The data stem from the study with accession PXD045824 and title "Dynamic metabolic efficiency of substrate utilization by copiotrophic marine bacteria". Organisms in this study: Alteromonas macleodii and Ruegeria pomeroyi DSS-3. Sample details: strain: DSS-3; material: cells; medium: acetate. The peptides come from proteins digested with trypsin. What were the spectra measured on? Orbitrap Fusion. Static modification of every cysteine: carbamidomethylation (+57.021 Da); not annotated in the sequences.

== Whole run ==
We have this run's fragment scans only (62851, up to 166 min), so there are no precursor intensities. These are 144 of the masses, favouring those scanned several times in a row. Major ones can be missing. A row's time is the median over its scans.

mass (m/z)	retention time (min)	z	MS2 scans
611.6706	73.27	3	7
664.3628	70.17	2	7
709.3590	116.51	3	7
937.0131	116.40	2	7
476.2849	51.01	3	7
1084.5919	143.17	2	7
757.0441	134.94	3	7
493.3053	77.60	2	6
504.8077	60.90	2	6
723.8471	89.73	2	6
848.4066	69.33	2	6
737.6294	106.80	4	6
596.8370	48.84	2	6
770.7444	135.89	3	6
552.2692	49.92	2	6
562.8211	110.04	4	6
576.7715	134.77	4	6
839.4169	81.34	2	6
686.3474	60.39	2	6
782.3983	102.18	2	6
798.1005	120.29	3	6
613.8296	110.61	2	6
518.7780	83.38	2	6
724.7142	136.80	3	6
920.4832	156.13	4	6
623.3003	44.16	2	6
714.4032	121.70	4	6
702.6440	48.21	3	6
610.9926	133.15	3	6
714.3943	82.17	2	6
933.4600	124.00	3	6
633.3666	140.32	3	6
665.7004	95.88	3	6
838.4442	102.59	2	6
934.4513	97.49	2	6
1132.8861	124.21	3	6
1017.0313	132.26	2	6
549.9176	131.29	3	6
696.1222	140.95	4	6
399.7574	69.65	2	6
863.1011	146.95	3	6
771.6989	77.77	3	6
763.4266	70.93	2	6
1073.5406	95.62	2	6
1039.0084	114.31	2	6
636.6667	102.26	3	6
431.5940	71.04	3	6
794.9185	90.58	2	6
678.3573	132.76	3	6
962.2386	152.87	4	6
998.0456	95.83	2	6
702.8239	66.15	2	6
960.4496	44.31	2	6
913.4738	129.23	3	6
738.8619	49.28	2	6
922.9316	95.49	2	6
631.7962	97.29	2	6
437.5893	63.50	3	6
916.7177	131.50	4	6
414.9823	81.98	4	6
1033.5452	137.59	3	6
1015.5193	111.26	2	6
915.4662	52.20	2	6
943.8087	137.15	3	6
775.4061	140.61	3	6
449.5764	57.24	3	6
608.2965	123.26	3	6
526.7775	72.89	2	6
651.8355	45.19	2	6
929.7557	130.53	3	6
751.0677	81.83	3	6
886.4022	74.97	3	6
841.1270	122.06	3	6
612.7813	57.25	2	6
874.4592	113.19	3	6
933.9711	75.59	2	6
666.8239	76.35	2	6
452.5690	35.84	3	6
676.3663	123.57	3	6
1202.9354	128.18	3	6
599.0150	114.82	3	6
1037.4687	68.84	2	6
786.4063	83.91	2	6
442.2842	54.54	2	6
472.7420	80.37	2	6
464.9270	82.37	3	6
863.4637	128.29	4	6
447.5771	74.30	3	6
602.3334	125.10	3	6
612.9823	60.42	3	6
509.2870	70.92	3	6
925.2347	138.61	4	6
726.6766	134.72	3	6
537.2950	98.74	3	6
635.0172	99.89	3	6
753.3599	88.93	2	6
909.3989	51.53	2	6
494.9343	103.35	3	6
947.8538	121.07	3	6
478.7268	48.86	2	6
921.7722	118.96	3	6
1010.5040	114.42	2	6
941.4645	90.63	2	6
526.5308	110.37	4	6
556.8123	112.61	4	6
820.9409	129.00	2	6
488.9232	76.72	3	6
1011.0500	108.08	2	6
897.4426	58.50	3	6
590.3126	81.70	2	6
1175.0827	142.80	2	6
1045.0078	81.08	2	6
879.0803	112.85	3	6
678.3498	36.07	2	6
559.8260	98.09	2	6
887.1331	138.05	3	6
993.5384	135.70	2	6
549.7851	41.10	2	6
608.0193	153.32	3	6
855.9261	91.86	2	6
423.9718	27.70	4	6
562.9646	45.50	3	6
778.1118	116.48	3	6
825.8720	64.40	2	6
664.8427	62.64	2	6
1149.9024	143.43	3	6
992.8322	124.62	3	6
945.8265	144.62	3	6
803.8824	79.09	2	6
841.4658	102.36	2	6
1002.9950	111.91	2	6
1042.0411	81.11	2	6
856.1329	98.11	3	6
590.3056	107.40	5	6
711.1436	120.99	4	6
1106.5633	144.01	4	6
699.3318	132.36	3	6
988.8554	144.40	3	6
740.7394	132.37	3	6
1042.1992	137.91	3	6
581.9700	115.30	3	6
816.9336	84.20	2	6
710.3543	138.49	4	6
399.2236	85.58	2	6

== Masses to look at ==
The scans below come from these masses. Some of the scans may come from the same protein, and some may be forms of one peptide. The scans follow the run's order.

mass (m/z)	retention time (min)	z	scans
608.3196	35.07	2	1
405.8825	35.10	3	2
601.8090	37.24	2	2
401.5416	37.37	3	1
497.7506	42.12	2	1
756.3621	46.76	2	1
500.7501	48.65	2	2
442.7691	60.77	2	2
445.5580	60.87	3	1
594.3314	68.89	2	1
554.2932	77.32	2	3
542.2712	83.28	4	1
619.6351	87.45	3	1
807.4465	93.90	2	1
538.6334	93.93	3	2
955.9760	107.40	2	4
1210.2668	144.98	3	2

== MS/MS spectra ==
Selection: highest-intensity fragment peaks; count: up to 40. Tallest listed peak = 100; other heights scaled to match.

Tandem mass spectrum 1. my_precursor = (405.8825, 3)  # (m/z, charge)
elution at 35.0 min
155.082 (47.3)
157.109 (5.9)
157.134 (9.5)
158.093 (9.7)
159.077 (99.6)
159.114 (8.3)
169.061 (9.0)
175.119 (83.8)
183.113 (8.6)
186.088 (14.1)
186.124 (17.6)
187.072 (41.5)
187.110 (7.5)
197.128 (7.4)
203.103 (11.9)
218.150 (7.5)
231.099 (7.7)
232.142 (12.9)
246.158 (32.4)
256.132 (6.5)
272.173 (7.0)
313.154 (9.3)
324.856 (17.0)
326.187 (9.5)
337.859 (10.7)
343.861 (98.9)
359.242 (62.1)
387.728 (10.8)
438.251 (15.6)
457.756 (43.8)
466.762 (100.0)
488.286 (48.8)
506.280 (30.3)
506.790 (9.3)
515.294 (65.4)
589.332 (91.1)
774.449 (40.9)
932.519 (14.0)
Proposed peptides:
* GEPGTGKTELAR - 99%
Peaks accounted for: 466.76 (y9^2+), 159.08 (a2), 343.86 (y10^3+), 589.33 (y5), 175.12 (y1), 515.29 (y10^2+), 359.24 (y3), 488.29 (y4), 155.08 (PG internal), 457.76 (y9-18^2+), 187.07 (b2), 774.45 (y7), 246.16 (y2), 506.28 (y10-18^2+), 186.12 (GK internal), 438.25 (y8^2+), 932.52 (y9), 203.10 (TE-28 internal), 387.73 (y7^2+), 158.09 (y1-17), 313.15 (PGTG internal), 169.06 (b2-18), 231.10 (TE internal), 256.13 (a3), 157.11 (y1-18)

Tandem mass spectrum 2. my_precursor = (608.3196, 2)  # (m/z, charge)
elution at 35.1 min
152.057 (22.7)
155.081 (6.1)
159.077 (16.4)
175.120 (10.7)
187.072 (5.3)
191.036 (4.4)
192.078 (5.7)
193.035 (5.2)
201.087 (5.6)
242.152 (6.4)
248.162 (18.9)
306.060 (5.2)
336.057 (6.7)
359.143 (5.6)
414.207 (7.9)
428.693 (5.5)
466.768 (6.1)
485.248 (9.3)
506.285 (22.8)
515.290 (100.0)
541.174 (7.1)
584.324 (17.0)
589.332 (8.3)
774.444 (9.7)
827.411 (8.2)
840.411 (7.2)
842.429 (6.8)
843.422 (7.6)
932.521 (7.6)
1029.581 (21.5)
Same neutral mass as scan 1, at another charge and at about the same time. Shared peaks include that scan's b2, y1, y5, y7, y9, y9^2+ and y10^2+.
Proposed peptides:
* GEPGTGKTELAR - 90%
Peaks accounted for: 515.29 (y10^2+), 506.29 (y10-18^2+), 1029.58 (y10), 159.08 (a2), 175.12 (y1), 774.44 (y7), 589.33 (y5), 932.52 (y9), 466.77 (y9^2+), 155.08 (PG internal), 187.07 (b2)

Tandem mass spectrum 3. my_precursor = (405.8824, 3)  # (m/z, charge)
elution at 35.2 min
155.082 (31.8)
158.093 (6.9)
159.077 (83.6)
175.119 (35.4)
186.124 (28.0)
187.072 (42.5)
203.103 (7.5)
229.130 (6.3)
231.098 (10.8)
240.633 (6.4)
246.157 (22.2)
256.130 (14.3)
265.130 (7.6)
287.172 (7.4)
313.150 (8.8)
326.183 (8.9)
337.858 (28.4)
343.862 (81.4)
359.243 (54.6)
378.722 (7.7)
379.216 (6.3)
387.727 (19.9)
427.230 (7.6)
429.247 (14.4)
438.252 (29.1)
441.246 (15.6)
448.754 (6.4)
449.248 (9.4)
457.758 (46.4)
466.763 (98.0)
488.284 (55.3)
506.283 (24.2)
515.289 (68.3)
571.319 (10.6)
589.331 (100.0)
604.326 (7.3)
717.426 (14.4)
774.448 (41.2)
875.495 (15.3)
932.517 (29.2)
The same precursor as scan 1 and at about the same time. Shared peaks include that scan's y5, y7, y7^2+, y8^2+, y9, y9^2+, y10^2+ and y10^3+.
Proposed peptides:
* GEPGTGKTELAR - 99%
Peaks accounted for: 589.33 (y5), 466.76 (y9^2+), 159.08 (a2), 343.86 (y10^3+), 515.29 (y10^2+), 488.28 (y4), 359.24 (y3), 457.76 (y9-18^2+), 187.07 (b2), 774.45 (y7), 175.12 (y1), 155.08 (PG internal), 932.52 (y9), 438.25 (y8^2+), 186.12 (GK internal), 506.28 (y10-18^2+), 246.16 (y2), 387.73 (y7^2+), 441.25 (PGTGK internal), 875.50 (y8), 717.43 (y6), 429.25 (y8-18^2+), 256.13 (a3), 231.10 (TE internal), 571.32 (y5-18), 313.15 (PGTG internal), 378.72 (y7-18^2+), 203.10 (TE-28 internal), 287.17 (TGK internal), 158.09 (y1-17), 229.13 (y2-17), 379.22 (y7-17^2+)

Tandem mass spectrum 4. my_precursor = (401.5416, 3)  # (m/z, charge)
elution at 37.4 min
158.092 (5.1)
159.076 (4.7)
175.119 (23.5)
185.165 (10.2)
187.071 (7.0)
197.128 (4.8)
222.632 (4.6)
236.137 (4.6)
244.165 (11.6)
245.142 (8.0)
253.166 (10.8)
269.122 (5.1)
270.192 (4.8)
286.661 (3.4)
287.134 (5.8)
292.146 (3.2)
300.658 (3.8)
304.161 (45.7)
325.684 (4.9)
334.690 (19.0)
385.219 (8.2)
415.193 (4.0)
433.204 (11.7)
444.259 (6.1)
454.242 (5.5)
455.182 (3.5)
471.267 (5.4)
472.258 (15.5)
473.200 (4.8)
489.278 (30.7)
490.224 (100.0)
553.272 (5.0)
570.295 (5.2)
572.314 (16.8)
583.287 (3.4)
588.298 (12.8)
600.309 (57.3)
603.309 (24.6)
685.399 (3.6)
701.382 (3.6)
Proposed peptides:
* LRDSQLGEER - 99%
Peaks accounted for: 490.22 (y4), 600.31 (b5), 304.16 (y2), 603.31 (y5), 175.12 (y1), 572.31 (a5), 433.20 (y3), 253.17 (b2-17), 385.22 (b3), 187.07 (GE internal), 287.13 (y2-17), 454.24 (b4-18), 158.09 (y1-17), 270.19 (b2), 473.20 (y4-17), 159.08 (GE-28 internal), 415.19 (y3-18), 300.66 (b5^2+), 583.29 (b5-17), 292.15 (b5-17^2+)

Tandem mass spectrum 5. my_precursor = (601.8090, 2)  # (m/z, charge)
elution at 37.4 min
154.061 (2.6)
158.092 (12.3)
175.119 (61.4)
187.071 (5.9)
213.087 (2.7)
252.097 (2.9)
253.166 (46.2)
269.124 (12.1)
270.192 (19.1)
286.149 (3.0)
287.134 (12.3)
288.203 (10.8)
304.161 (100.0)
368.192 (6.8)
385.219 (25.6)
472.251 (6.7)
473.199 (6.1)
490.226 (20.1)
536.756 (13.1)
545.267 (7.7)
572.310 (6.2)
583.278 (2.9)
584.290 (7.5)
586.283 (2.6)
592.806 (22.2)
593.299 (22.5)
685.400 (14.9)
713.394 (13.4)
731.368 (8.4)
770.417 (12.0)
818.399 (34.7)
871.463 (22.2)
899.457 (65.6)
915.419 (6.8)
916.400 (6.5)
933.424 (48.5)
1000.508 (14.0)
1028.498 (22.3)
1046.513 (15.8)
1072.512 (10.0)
The same neutral mass as scan 4, in a different charge state and at about the same time. The peaks in common include scan 4's b2, b3, y1, y2 and y4.
Proposed peptides:
* LRDSQLGEER - 99%
Peaks accounted for: 304.16 (y2), 899.46 (b8), 175.12 (y1), 933.42 (y8), 253.17 (b2-17), 818.40 (y7), 385.22 (b3), 593.30 (parent-17^2+), 1028.50 (b9), 871.46 (a8), 592.81 (parent-18^2+), 490.23 (y4), 270.19 (b2), 685.40 (a6), 1000.51 (a9), 713.39 (b6), 536.76 (y9-17^2+), 158.09 (y1-17), 287.13 (y2-17), 770.42 (b7), 731.37 (y6), 545.27 (y9^2+), 368.19 (b3-17), 915.42 (y8-18), 472.25 (b4), 916.40 (y8-17), 473.20 (y4-17), 187.07 (GE internal), 286.15 (y2-18), 583.28 (b5-17), 586.28 (y5-17)

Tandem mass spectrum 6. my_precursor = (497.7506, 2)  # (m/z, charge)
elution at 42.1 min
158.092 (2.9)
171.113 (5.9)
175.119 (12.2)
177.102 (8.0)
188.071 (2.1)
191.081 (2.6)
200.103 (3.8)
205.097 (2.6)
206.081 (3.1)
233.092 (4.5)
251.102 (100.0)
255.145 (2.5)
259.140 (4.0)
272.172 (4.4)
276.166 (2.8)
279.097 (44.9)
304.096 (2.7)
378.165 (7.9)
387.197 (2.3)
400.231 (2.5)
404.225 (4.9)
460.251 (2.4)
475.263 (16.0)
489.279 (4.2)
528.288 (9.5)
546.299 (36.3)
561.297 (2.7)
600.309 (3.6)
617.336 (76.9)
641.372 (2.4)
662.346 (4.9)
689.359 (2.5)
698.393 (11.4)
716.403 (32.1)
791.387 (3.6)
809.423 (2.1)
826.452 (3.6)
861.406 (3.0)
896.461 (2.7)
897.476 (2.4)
Proposed peptides:
* DYVAAAQTR - 99%
Peaks accounted for: 251.10 (a2), 617.34 (y6), 279.10 (b2), 546.30 (y5), 716.40 (y7), 475.26 (y4), 175.12 (y1), 698.39 (y7-18), 528.29 (y5-18), 378.17 (b3), 171.11 (VA internal), 404.23 (y3), 259.14 (y2-17), 200.10 (AQ internal), 600.31 (y6-17), 158.09 (y1-17), 276.17 (y2), 387.20 (y3-17)

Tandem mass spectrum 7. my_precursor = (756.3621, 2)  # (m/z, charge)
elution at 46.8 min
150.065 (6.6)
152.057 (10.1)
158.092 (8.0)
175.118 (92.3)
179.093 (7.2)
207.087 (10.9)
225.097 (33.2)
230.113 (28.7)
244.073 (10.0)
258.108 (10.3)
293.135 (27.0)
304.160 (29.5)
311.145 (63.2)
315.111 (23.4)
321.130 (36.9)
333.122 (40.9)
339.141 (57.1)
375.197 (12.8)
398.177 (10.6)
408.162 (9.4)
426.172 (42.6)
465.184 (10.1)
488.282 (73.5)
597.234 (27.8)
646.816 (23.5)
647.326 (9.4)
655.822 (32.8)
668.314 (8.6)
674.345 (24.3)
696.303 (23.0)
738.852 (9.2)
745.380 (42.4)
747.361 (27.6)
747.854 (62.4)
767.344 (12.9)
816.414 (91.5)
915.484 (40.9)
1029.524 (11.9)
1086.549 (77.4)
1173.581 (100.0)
Proposed peptides:
* GGSHSGNVAAADLAER - 99%
Peaks accounted for: 1173.58 (y12), 175.12 (y1), 816.41 (y8), 1086.55 (y11), 488.28 (y4), 311.15 (a4), 747.85 (parent-17^2+), 339.14 (b4), 426.17 (b5), 745.38 (y7), 915.48 (y9), 321.13 (b4-18), 225.10 (SH internal), 655.82 (y13^2+), 304.16 (y2), 597.23 (b7), 747.36 (parent-18^2+), 674.35 (y6), 646.82 (y13-18^2+), 696.30 (b8), 767.34 (b9), 375.20 (y3), 1029.52 (y10), 207.09 (SH-18 internal), 398.18 (a5), 258.11 (AAD internal), 465.18 (b6-18), 408.16 (b5-18), 158.09 (y1-17)

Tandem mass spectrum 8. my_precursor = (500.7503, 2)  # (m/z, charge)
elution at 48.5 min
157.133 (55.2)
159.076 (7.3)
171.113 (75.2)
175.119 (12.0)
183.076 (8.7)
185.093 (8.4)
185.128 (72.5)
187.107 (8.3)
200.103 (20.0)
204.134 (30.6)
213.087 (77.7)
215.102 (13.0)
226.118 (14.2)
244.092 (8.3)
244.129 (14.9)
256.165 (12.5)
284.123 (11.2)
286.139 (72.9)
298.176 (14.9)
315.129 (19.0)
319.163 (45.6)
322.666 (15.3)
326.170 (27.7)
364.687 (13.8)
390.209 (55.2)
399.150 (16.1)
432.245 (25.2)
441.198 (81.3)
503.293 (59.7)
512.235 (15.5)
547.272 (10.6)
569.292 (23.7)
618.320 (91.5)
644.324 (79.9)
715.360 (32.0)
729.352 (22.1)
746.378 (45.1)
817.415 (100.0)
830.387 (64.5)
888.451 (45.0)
Proposed peptides:
* AVDAPDIDKG - 99%
Peaks accounted for: 441.20 (PDID internal), 644.32 (y6), 171.11 (b2), 286.14 (b3), 830.39 (y8), 319.16 (y3), 715.36 (y7), 204.13 (y2), 326.17 (PDI internal), 432.25 (y4), 569.29 (PDIDK internal), 399.15 (DAPD internal), 322.67 (y6^2+), 284.12 (DAP internal), 547.27 (y5), 187.11 (y2-17)
Likely interfering peptide: LAAQDIAGSR, charge 2, m/z 501.27; its peaks: 175.12 (y1), 185.13 (b2), 256.17 (b3), 390.21 (y4), 503.29 (y5), 618.32 (y6), 746.38 (y7), 817.42 (y8), 888.45 (y9)

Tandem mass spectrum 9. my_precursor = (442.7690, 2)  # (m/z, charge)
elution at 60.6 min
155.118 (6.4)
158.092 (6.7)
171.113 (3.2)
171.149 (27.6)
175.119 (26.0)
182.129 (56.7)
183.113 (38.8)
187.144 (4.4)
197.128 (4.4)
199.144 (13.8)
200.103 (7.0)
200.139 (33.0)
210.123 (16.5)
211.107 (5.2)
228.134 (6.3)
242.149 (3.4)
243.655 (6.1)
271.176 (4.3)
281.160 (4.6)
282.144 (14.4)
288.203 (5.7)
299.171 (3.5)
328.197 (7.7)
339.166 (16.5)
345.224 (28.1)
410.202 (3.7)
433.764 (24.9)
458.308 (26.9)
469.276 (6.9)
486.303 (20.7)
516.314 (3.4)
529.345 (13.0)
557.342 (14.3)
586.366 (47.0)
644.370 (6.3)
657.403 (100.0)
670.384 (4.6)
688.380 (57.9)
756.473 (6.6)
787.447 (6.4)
Proposed peptides:
* QVAGALGLR - 99%
Peaks accounted for: 657.40 (y7), 586.37 (y6), 200.14 (a2), 345.22 (y3), 458.31 (y4), 175.12 (y1), 433.76 (parent-18^2+), 210.12 (b2-18), 339.17 (b4-17), 282.14 (b3-17), 529.35 (y5), 328.20 (y3-17), 200.10 (AGA internal), 158.09 (y1-17), 756.47 (y8), 228.13 (b2), 288.20 (y2), 211.11 (b2-17), 281.16 (b3-18), 271.18 (a3), 410.20 (b5-17), 299.17 (b3), 242.15 (GAL internal), 171.11 (VA internal)
Likely interfering peptide: VVMAPLTR, charge 2, m/z 443.76; its peaks: 199.14 (b2), 486.30 (y4), 557.34 (y5), 688.38 (y6), 787.45 (y7)

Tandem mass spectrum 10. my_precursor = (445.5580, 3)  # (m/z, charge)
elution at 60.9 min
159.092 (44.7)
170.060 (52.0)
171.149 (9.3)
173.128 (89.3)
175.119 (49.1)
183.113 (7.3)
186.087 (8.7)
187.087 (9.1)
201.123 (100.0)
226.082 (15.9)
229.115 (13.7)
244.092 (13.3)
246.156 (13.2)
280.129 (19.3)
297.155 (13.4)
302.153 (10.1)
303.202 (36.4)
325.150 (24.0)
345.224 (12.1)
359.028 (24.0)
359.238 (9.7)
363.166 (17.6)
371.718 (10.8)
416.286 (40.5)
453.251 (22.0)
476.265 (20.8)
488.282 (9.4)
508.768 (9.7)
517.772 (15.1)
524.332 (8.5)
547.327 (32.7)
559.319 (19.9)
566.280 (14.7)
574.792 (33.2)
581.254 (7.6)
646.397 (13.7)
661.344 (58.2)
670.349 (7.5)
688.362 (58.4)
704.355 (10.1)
Proposed peptides:
* WNEYNSPLRR - 99%
Peaks accounted for: 175.12 (y1), 159.09 (imm(W)), 574.79 (y9^2+), 453.25 (y7^2+), 517.77 (y8^2+), 566.28 (y9-17^2+), 371.72 (y6^2+), 508.77 (y8-18^2+), 524.33 (y4-17)

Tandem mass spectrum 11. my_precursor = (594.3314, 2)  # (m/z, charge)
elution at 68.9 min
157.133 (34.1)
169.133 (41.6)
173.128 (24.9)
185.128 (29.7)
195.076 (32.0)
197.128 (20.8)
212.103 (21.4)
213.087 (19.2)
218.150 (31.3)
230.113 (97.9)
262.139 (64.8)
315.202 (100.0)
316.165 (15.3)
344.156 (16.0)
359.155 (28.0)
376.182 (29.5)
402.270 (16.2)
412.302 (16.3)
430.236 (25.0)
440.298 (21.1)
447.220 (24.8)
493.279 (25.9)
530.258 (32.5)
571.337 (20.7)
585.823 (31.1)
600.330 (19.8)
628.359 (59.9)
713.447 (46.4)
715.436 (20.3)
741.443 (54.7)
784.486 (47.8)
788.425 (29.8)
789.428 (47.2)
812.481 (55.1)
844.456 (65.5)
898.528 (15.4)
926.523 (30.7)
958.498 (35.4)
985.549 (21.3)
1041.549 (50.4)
Proposed peptides:
* RGLIMGLANDK - 99%
Peaks accounted for: 262.14 (y2), 628.36 (b6), 812.48 (b8), 741.44 (b7), 1041.55 (b10), 784.49 (a8), 713.45 (a7), 585.82 (parent-17^2+), 926.52 (b9), 376.18 (y3), 359.16 (y3-17), 447.22 (y4), 440.30 (b4), 571.34 (b5), 412.30 (a4), 898.53 (a9)
Likely interfering peptide: TQNPFAVDPAK, charge 2, m/z 594.31; its peaks: 218.15 (y2), 230.11 (b2), 315.20 (y3), 344.16 (b3), 600.33 (y6), 844.46 (y8), 958.50 (y9)

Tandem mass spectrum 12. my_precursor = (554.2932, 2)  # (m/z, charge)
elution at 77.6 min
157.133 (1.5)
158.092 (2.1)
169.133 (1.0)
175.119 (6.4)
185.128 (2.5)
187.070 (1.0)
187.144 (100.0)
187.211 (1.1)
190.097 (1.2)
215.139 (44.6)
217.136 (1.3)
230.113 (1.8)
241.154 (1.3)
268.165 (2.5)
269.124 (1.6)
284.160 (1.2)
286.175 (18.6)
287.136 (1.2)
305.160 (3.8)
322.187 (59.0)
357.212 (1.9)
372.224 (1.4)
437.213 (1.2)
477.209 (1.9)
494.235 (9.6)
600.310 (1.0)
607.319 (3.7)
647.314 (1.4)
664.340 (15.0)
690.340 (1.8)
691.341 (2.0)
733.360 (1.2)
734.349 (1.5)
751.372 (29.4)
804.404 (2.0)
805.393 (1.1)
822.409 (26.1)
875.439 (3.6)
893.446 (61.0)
Proposed peptides:
* TLAASGIGDFR - 99%
Peaks accounted for: 187.14 (a2), 893.45 (y9), 322.19 (y2), 215.14 (b2), 751.37 (y7), 822.41 (y8), 286.18 (b3), 664.34 (y6), 494.24 (y4), 175.12 (y1), 305.16 (y2-17), 607.32 (y5), 875.44 (y9-18), 185.13 (LA internal), 268.17 (b3-18), 158.09 (y1-17), 804.40 (y8-18), 477.21 (y4-17), 357.21 (b4), 230.11 (AAS internal), 734.35 (y7-17), 157.13 (LA-28 internal), 647.31 (y6-17), 437.21 (y3), 733.36 (y7-18), 287.14 (AASG internal)

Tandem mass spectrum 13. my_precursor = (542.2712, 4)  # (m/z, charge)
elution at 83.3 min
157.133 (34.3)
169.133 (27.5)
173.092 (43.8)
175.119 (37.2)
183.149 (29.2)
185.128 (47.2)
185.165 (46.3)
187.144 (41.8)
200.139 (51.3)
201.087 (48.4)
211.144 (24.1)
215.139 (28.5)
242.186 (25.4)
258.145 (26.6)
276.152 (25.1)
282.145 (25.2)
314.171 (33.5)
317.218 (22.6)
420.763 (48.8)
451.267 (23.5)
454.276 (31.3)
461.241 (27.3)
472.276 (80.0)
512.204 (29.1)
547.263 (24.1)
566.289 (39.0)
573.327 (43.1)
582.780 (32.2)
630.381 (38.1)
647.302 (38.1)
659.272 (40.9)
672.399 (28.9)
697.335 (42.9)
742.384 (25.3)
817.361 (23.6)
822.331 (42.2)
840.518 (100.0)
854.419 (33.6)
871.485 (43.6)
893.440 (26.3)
Proposed peptides:
* LAEFPTTIEAAEACHAHGIK - 90%
Peaks accounted for: 185.13 (b2), 647.30 (y12^2+), 157.13 (a2), 314.17 (b3), 582.78 (y11^2+), 454.28 (y4), 461.24 (b4), 893.44 (y8), 242.19 (y2-18), 547.26 (y10^2+), 317.22 (y3)

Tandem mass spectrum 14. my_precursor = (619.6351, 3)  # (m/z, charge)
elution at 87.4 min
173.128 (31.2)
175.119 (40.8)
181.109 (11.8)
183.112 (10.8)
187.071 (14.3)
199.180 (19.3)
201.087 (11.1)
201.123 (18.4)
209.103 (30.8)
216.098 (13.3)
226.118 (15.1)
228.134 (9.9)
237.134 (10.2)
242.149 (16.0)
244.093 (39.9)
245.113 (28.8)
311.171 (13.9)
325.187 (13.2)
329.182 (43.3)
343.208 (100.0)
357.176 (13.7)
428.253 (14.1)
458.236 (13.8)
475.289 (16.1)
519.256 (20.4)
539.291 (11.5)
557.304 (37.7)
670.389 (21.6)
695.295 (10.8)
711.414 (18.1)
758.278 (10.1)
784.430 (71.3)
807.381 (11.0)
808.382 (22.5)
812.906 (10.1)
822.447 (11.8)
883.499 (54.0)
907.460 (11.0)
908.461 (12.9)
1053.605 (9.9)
Proposed peptides:
* HAMSDDTFLQHVSQLK - 90%
Peaks accounted for: 209.10 (b2), 711.41 (y6), 475.29 (y4), 181.11 (a2), 822.45 (y7-17), 758.28 (b7)
Likely interfering peptide: GEGLVNIVDPAR, charge 2, m/z 620.34; its peaks: 175.12 (y1), 187.07 (b2), 244.09 (b3), 343.21 (y3), 357.18 (b4), 458.24 (y4), 557.30 (y5), 670.39 (y6), 784.43 (y7), 883.50 (y8), 1053.61 (y10)

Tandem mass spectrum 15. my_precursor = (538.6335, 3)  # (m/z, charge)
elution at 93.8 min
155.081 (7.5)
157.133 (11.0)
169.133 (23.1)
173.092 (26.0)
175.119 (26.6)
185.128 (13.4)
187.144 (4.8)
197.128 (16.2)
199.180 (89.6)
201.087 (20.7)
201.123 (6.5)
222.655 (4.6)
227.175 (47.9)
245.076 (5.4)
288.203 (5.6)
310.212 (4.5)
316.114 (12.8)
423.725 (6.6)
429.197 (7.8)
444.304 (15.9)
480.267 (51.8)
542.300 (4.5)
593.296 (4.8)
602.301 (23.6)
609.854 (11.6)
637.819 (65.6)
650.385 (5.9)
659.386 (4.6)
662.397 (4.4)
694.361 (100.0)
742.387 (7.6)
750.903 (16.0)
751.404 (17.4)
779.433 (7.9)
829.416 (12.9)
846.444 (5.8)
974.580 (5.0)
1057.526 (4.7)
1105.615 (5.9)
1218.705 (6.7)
Proposed peptides:
* LLLAEDLSAEDLRR - 99%
Peaks accounted for: 694.36 (y12^2+), 199.18 (a2), 637.82 (y11^2+), 480.27 (y8^2+), 227.18 (b2), 175.12 (y1), 173.09 (AE-28 internal), 602.30 (y10^2+), 201.09 (AE internal), 751.40 (y13^2+ isotope), 750.90 (y13^2+), 444.30 (y3), 185.13 (LA internal), 829.42 (y7-17), 316.11 (AED internal), 157.13 (LA-28 internal), 429.20 (LAED internal), 742.39 (y6-17), 423.73 (y7^2+), 201.12 (LS internal), 846.44 (y7), 245.08 (ED internal), 593.30 (y10-18^2+), 1057.53 (y9-17), 222.66 (y3^2+), 542.30 (y4-17)

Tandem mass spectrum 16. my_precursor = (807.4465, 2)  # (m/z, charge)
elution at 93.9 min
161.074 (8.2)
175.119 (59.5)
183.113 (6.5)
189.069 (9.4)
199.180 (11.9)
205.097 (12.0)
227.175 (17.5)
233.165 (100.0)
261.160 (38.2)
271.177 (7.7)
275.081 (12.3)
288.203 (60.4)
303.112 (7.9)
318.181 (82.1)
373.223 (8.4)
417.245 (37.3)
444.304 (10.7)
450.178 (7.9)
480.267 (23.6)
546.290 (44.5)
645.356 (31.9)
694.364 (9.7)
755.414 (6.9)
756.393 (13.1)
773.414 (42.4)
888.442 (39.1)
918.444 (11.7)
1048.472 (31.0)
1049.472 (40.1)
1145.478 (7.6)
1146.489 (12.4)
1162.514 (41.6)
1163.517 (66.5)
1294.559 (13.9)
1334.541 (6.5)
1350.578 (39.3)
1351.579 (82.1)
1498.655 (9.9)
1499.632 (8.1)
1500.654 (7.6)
The same neutral mass as scan 15, at another charge and at about the same time. Recurring here: that scan's b2, y1, y3, y8^2+ and y12^2+.
Proposed peptides:
* LLLAEDLSAEDLRR - 90%
Peaks accounted for: 175.12 (y1), 480.27 (y8^2+), 227.18 (b2), 199.18 (a2), 444.30 (y3), 694.36 (y12^2+)
Likely interfering peptide: IFGMNCDQVEEIR, charge 2, m/z 805.87; its peaks: 261.16 (b2), 288.20 (y2), 318.18 (b3), 417.25 (y3), 546.29 (y4), 645.36 (y5), 773.41 (y6), 888.44 (y7), 1048.47 (y8), 1162.51 (y9), 1350.58 (y11)

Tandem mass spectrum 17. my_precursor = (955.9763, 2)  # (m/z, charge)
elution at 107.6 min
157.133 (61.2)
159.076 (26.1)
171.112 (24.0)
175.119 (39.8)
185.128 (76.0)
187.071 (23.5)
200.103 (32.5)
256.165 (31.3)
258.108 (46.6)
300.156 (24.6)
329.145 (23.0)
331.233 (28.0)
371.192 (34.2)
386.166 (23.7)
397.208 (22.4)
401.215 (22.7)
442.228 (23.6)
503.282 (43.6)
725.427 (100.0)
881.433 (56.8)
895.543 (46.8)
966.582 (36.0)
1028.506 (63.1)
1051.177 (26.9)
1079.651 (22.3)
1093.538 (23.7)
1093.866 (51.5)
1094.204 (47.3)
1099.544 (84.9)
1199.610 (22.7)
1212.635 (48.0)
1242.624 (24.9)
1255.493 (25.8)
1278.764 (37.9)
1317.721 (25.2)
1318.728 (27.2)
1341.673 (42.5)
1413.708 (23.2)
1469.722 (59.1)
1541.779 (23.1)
Proposed peptides:
* ALADAGAELAFSYQGDALK - 99%
Peaks accounted for: 1099.54 (y10), 185.13 (b2), 1028.51 (y9), 157.13 (a2), 1469.72 (y14), 881.43 (y8), 1212.64 (y11), 258.11 (ADA internal), 503.28 (y5), 1341.67 (y12), 371.19 (b4), 200.10 (AGA internal), 256.17 (b3), 331.23 (y3), 159.08 (AD-28 internal), 300.16 (LAD internal), 442.23 (b5), 187.07 (AD internal), 329.15 (AGAE internal)

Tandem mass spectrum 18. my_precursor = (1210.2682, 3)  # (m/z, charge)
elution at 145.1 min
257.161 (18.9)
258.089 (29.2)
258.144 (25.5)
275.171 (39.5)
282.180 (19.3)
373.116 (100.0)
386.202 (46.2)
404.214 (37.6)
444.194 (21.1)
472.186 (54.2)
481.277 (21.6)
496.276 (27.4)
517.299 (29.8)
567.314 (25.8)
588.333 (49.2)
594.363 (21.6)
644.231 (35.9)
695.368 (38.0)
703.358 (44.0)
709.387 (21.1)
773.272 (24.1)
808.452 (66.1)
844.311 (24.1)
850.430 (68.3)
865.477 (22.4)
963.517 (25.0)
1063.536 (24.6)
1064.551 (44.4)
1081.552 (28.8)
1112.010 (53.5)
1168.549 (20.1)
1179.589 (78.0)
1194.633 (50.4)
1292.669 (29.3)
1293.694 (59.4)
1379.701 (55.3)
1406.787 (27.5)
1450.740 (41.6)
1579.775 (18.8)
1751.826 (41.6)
Proposed peptides:
* VDPLAAQLGSEIVLPCDVGDEASIDTLFDALEQK - 99%
Peaks accounted for: 373.12 (PCD internal), 1179.59 (y10), 850.43 (y7), 808.45 (b8), 1293.69 (b13), 1379.70 (y12), 472.19 (PCDV internal), 1112.01 (y20^2+), 1194.63 (b12), 588.33 (y5), 386.20 (y3-18), 1064.55 (y9), 703.36 (y6), 1450.74 (y13), 1751.83 (y16), 275.17 (y2), 695.37 (b7), 404.21 (y3), 644.23 (PCDVGD internal), 517.30 (y4), 1292.67 (y11), 258.09 (PC internal), 1081.55 (b11), 1406.79 (b14), 496.28 (b5), 567.31 (b6), 258.14 (y2-17), 963.52 (y8), 1063.54 (b11-18), 865.48 (b9), 594.36 (PLAAQL internal), 481.28 (PLAAQ internal), 1168.55 (y21^2+), 282.18 (PLA internal), 257.16 (y2-18), 1579.78 (y14)

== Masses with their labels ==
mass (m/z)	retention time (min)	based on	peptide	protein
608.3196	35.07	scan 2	GEPGTGKTELAR	ATPase, AAA family (Q5LQH8)
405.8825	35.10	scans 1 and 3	GEPGTGKTELAR	ATPase, AAA family (Q5LQH8)
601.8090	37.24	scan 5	LRDSQLGEER	ATPase, AAA family (Q5LQH8)
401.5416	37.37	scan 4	LRDSQLGEER	ATPase, AAA family (Q5LQH8)
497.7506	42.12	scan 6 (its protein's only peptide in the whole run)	DYVAAAQTR	Oligopeptide/dipeptide ABC transporter, permease protein (Q5LSV9) (rests on one peptide)
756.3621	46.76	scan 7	GGSHSGNVAAADLAER	phnM
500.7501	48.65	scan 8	AVDAPDIDKG	fabI-2
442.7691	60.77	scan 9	QVAGALGLR	ATPase, AAA family (Q5LQH8)
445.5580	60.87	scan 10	WNEYNSPLRR	fabI-2
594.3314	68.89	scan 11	RGLIMGLANDK	fabI-2
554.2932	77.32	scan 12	TLAASGIGDFR	fabI-2
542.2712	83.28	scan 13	LAEFPTTIEAAEACHAHGIK	phnM
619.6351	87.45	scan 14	HAMSDDTFLQHVSQLK	phnM
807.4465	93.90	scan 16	LLLAEDLSAEDLRR	ATPase, AAA family (Q5LQH8)
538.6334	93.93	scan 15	LLLAEDLSAEDLRR	ATPase, AAA family (Q5LQH8)
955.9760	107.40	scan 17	ALADAGAELAFSYQGDALK	fabI-2
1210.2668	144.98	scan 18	VDPLAAQLGSEIVLPCDVGDEASIDTLFDALEQK	fabI-2

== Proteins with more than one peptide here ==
- Scans 1, 2, 3, 4, 5, 9, 15 and 16: 4 peptides of ATPase, AAA family (SPO2512, Q5LQH8). These scans cover residues 35-55, 80-89 and 234-247 of its 281 residues.
- Scans 7, 13 and 14: 3 peptides of Alkylphosphonate utilization protein PhnM (phnM, Q5LW66). These scans cover residues 191-206, 252-271 and 282-297 of its 380 residues.
- Scans 8, 10, 11, 12, 17 and 18: 6 peptides of Enoyl-[acyl-carrier-protein] reductase [NADH] (fabI-2, Q5LRI6). These scans cover residues 10-20, 29-47, 50-83, 195-205, 210-219 and 259-268 of its 268 residues.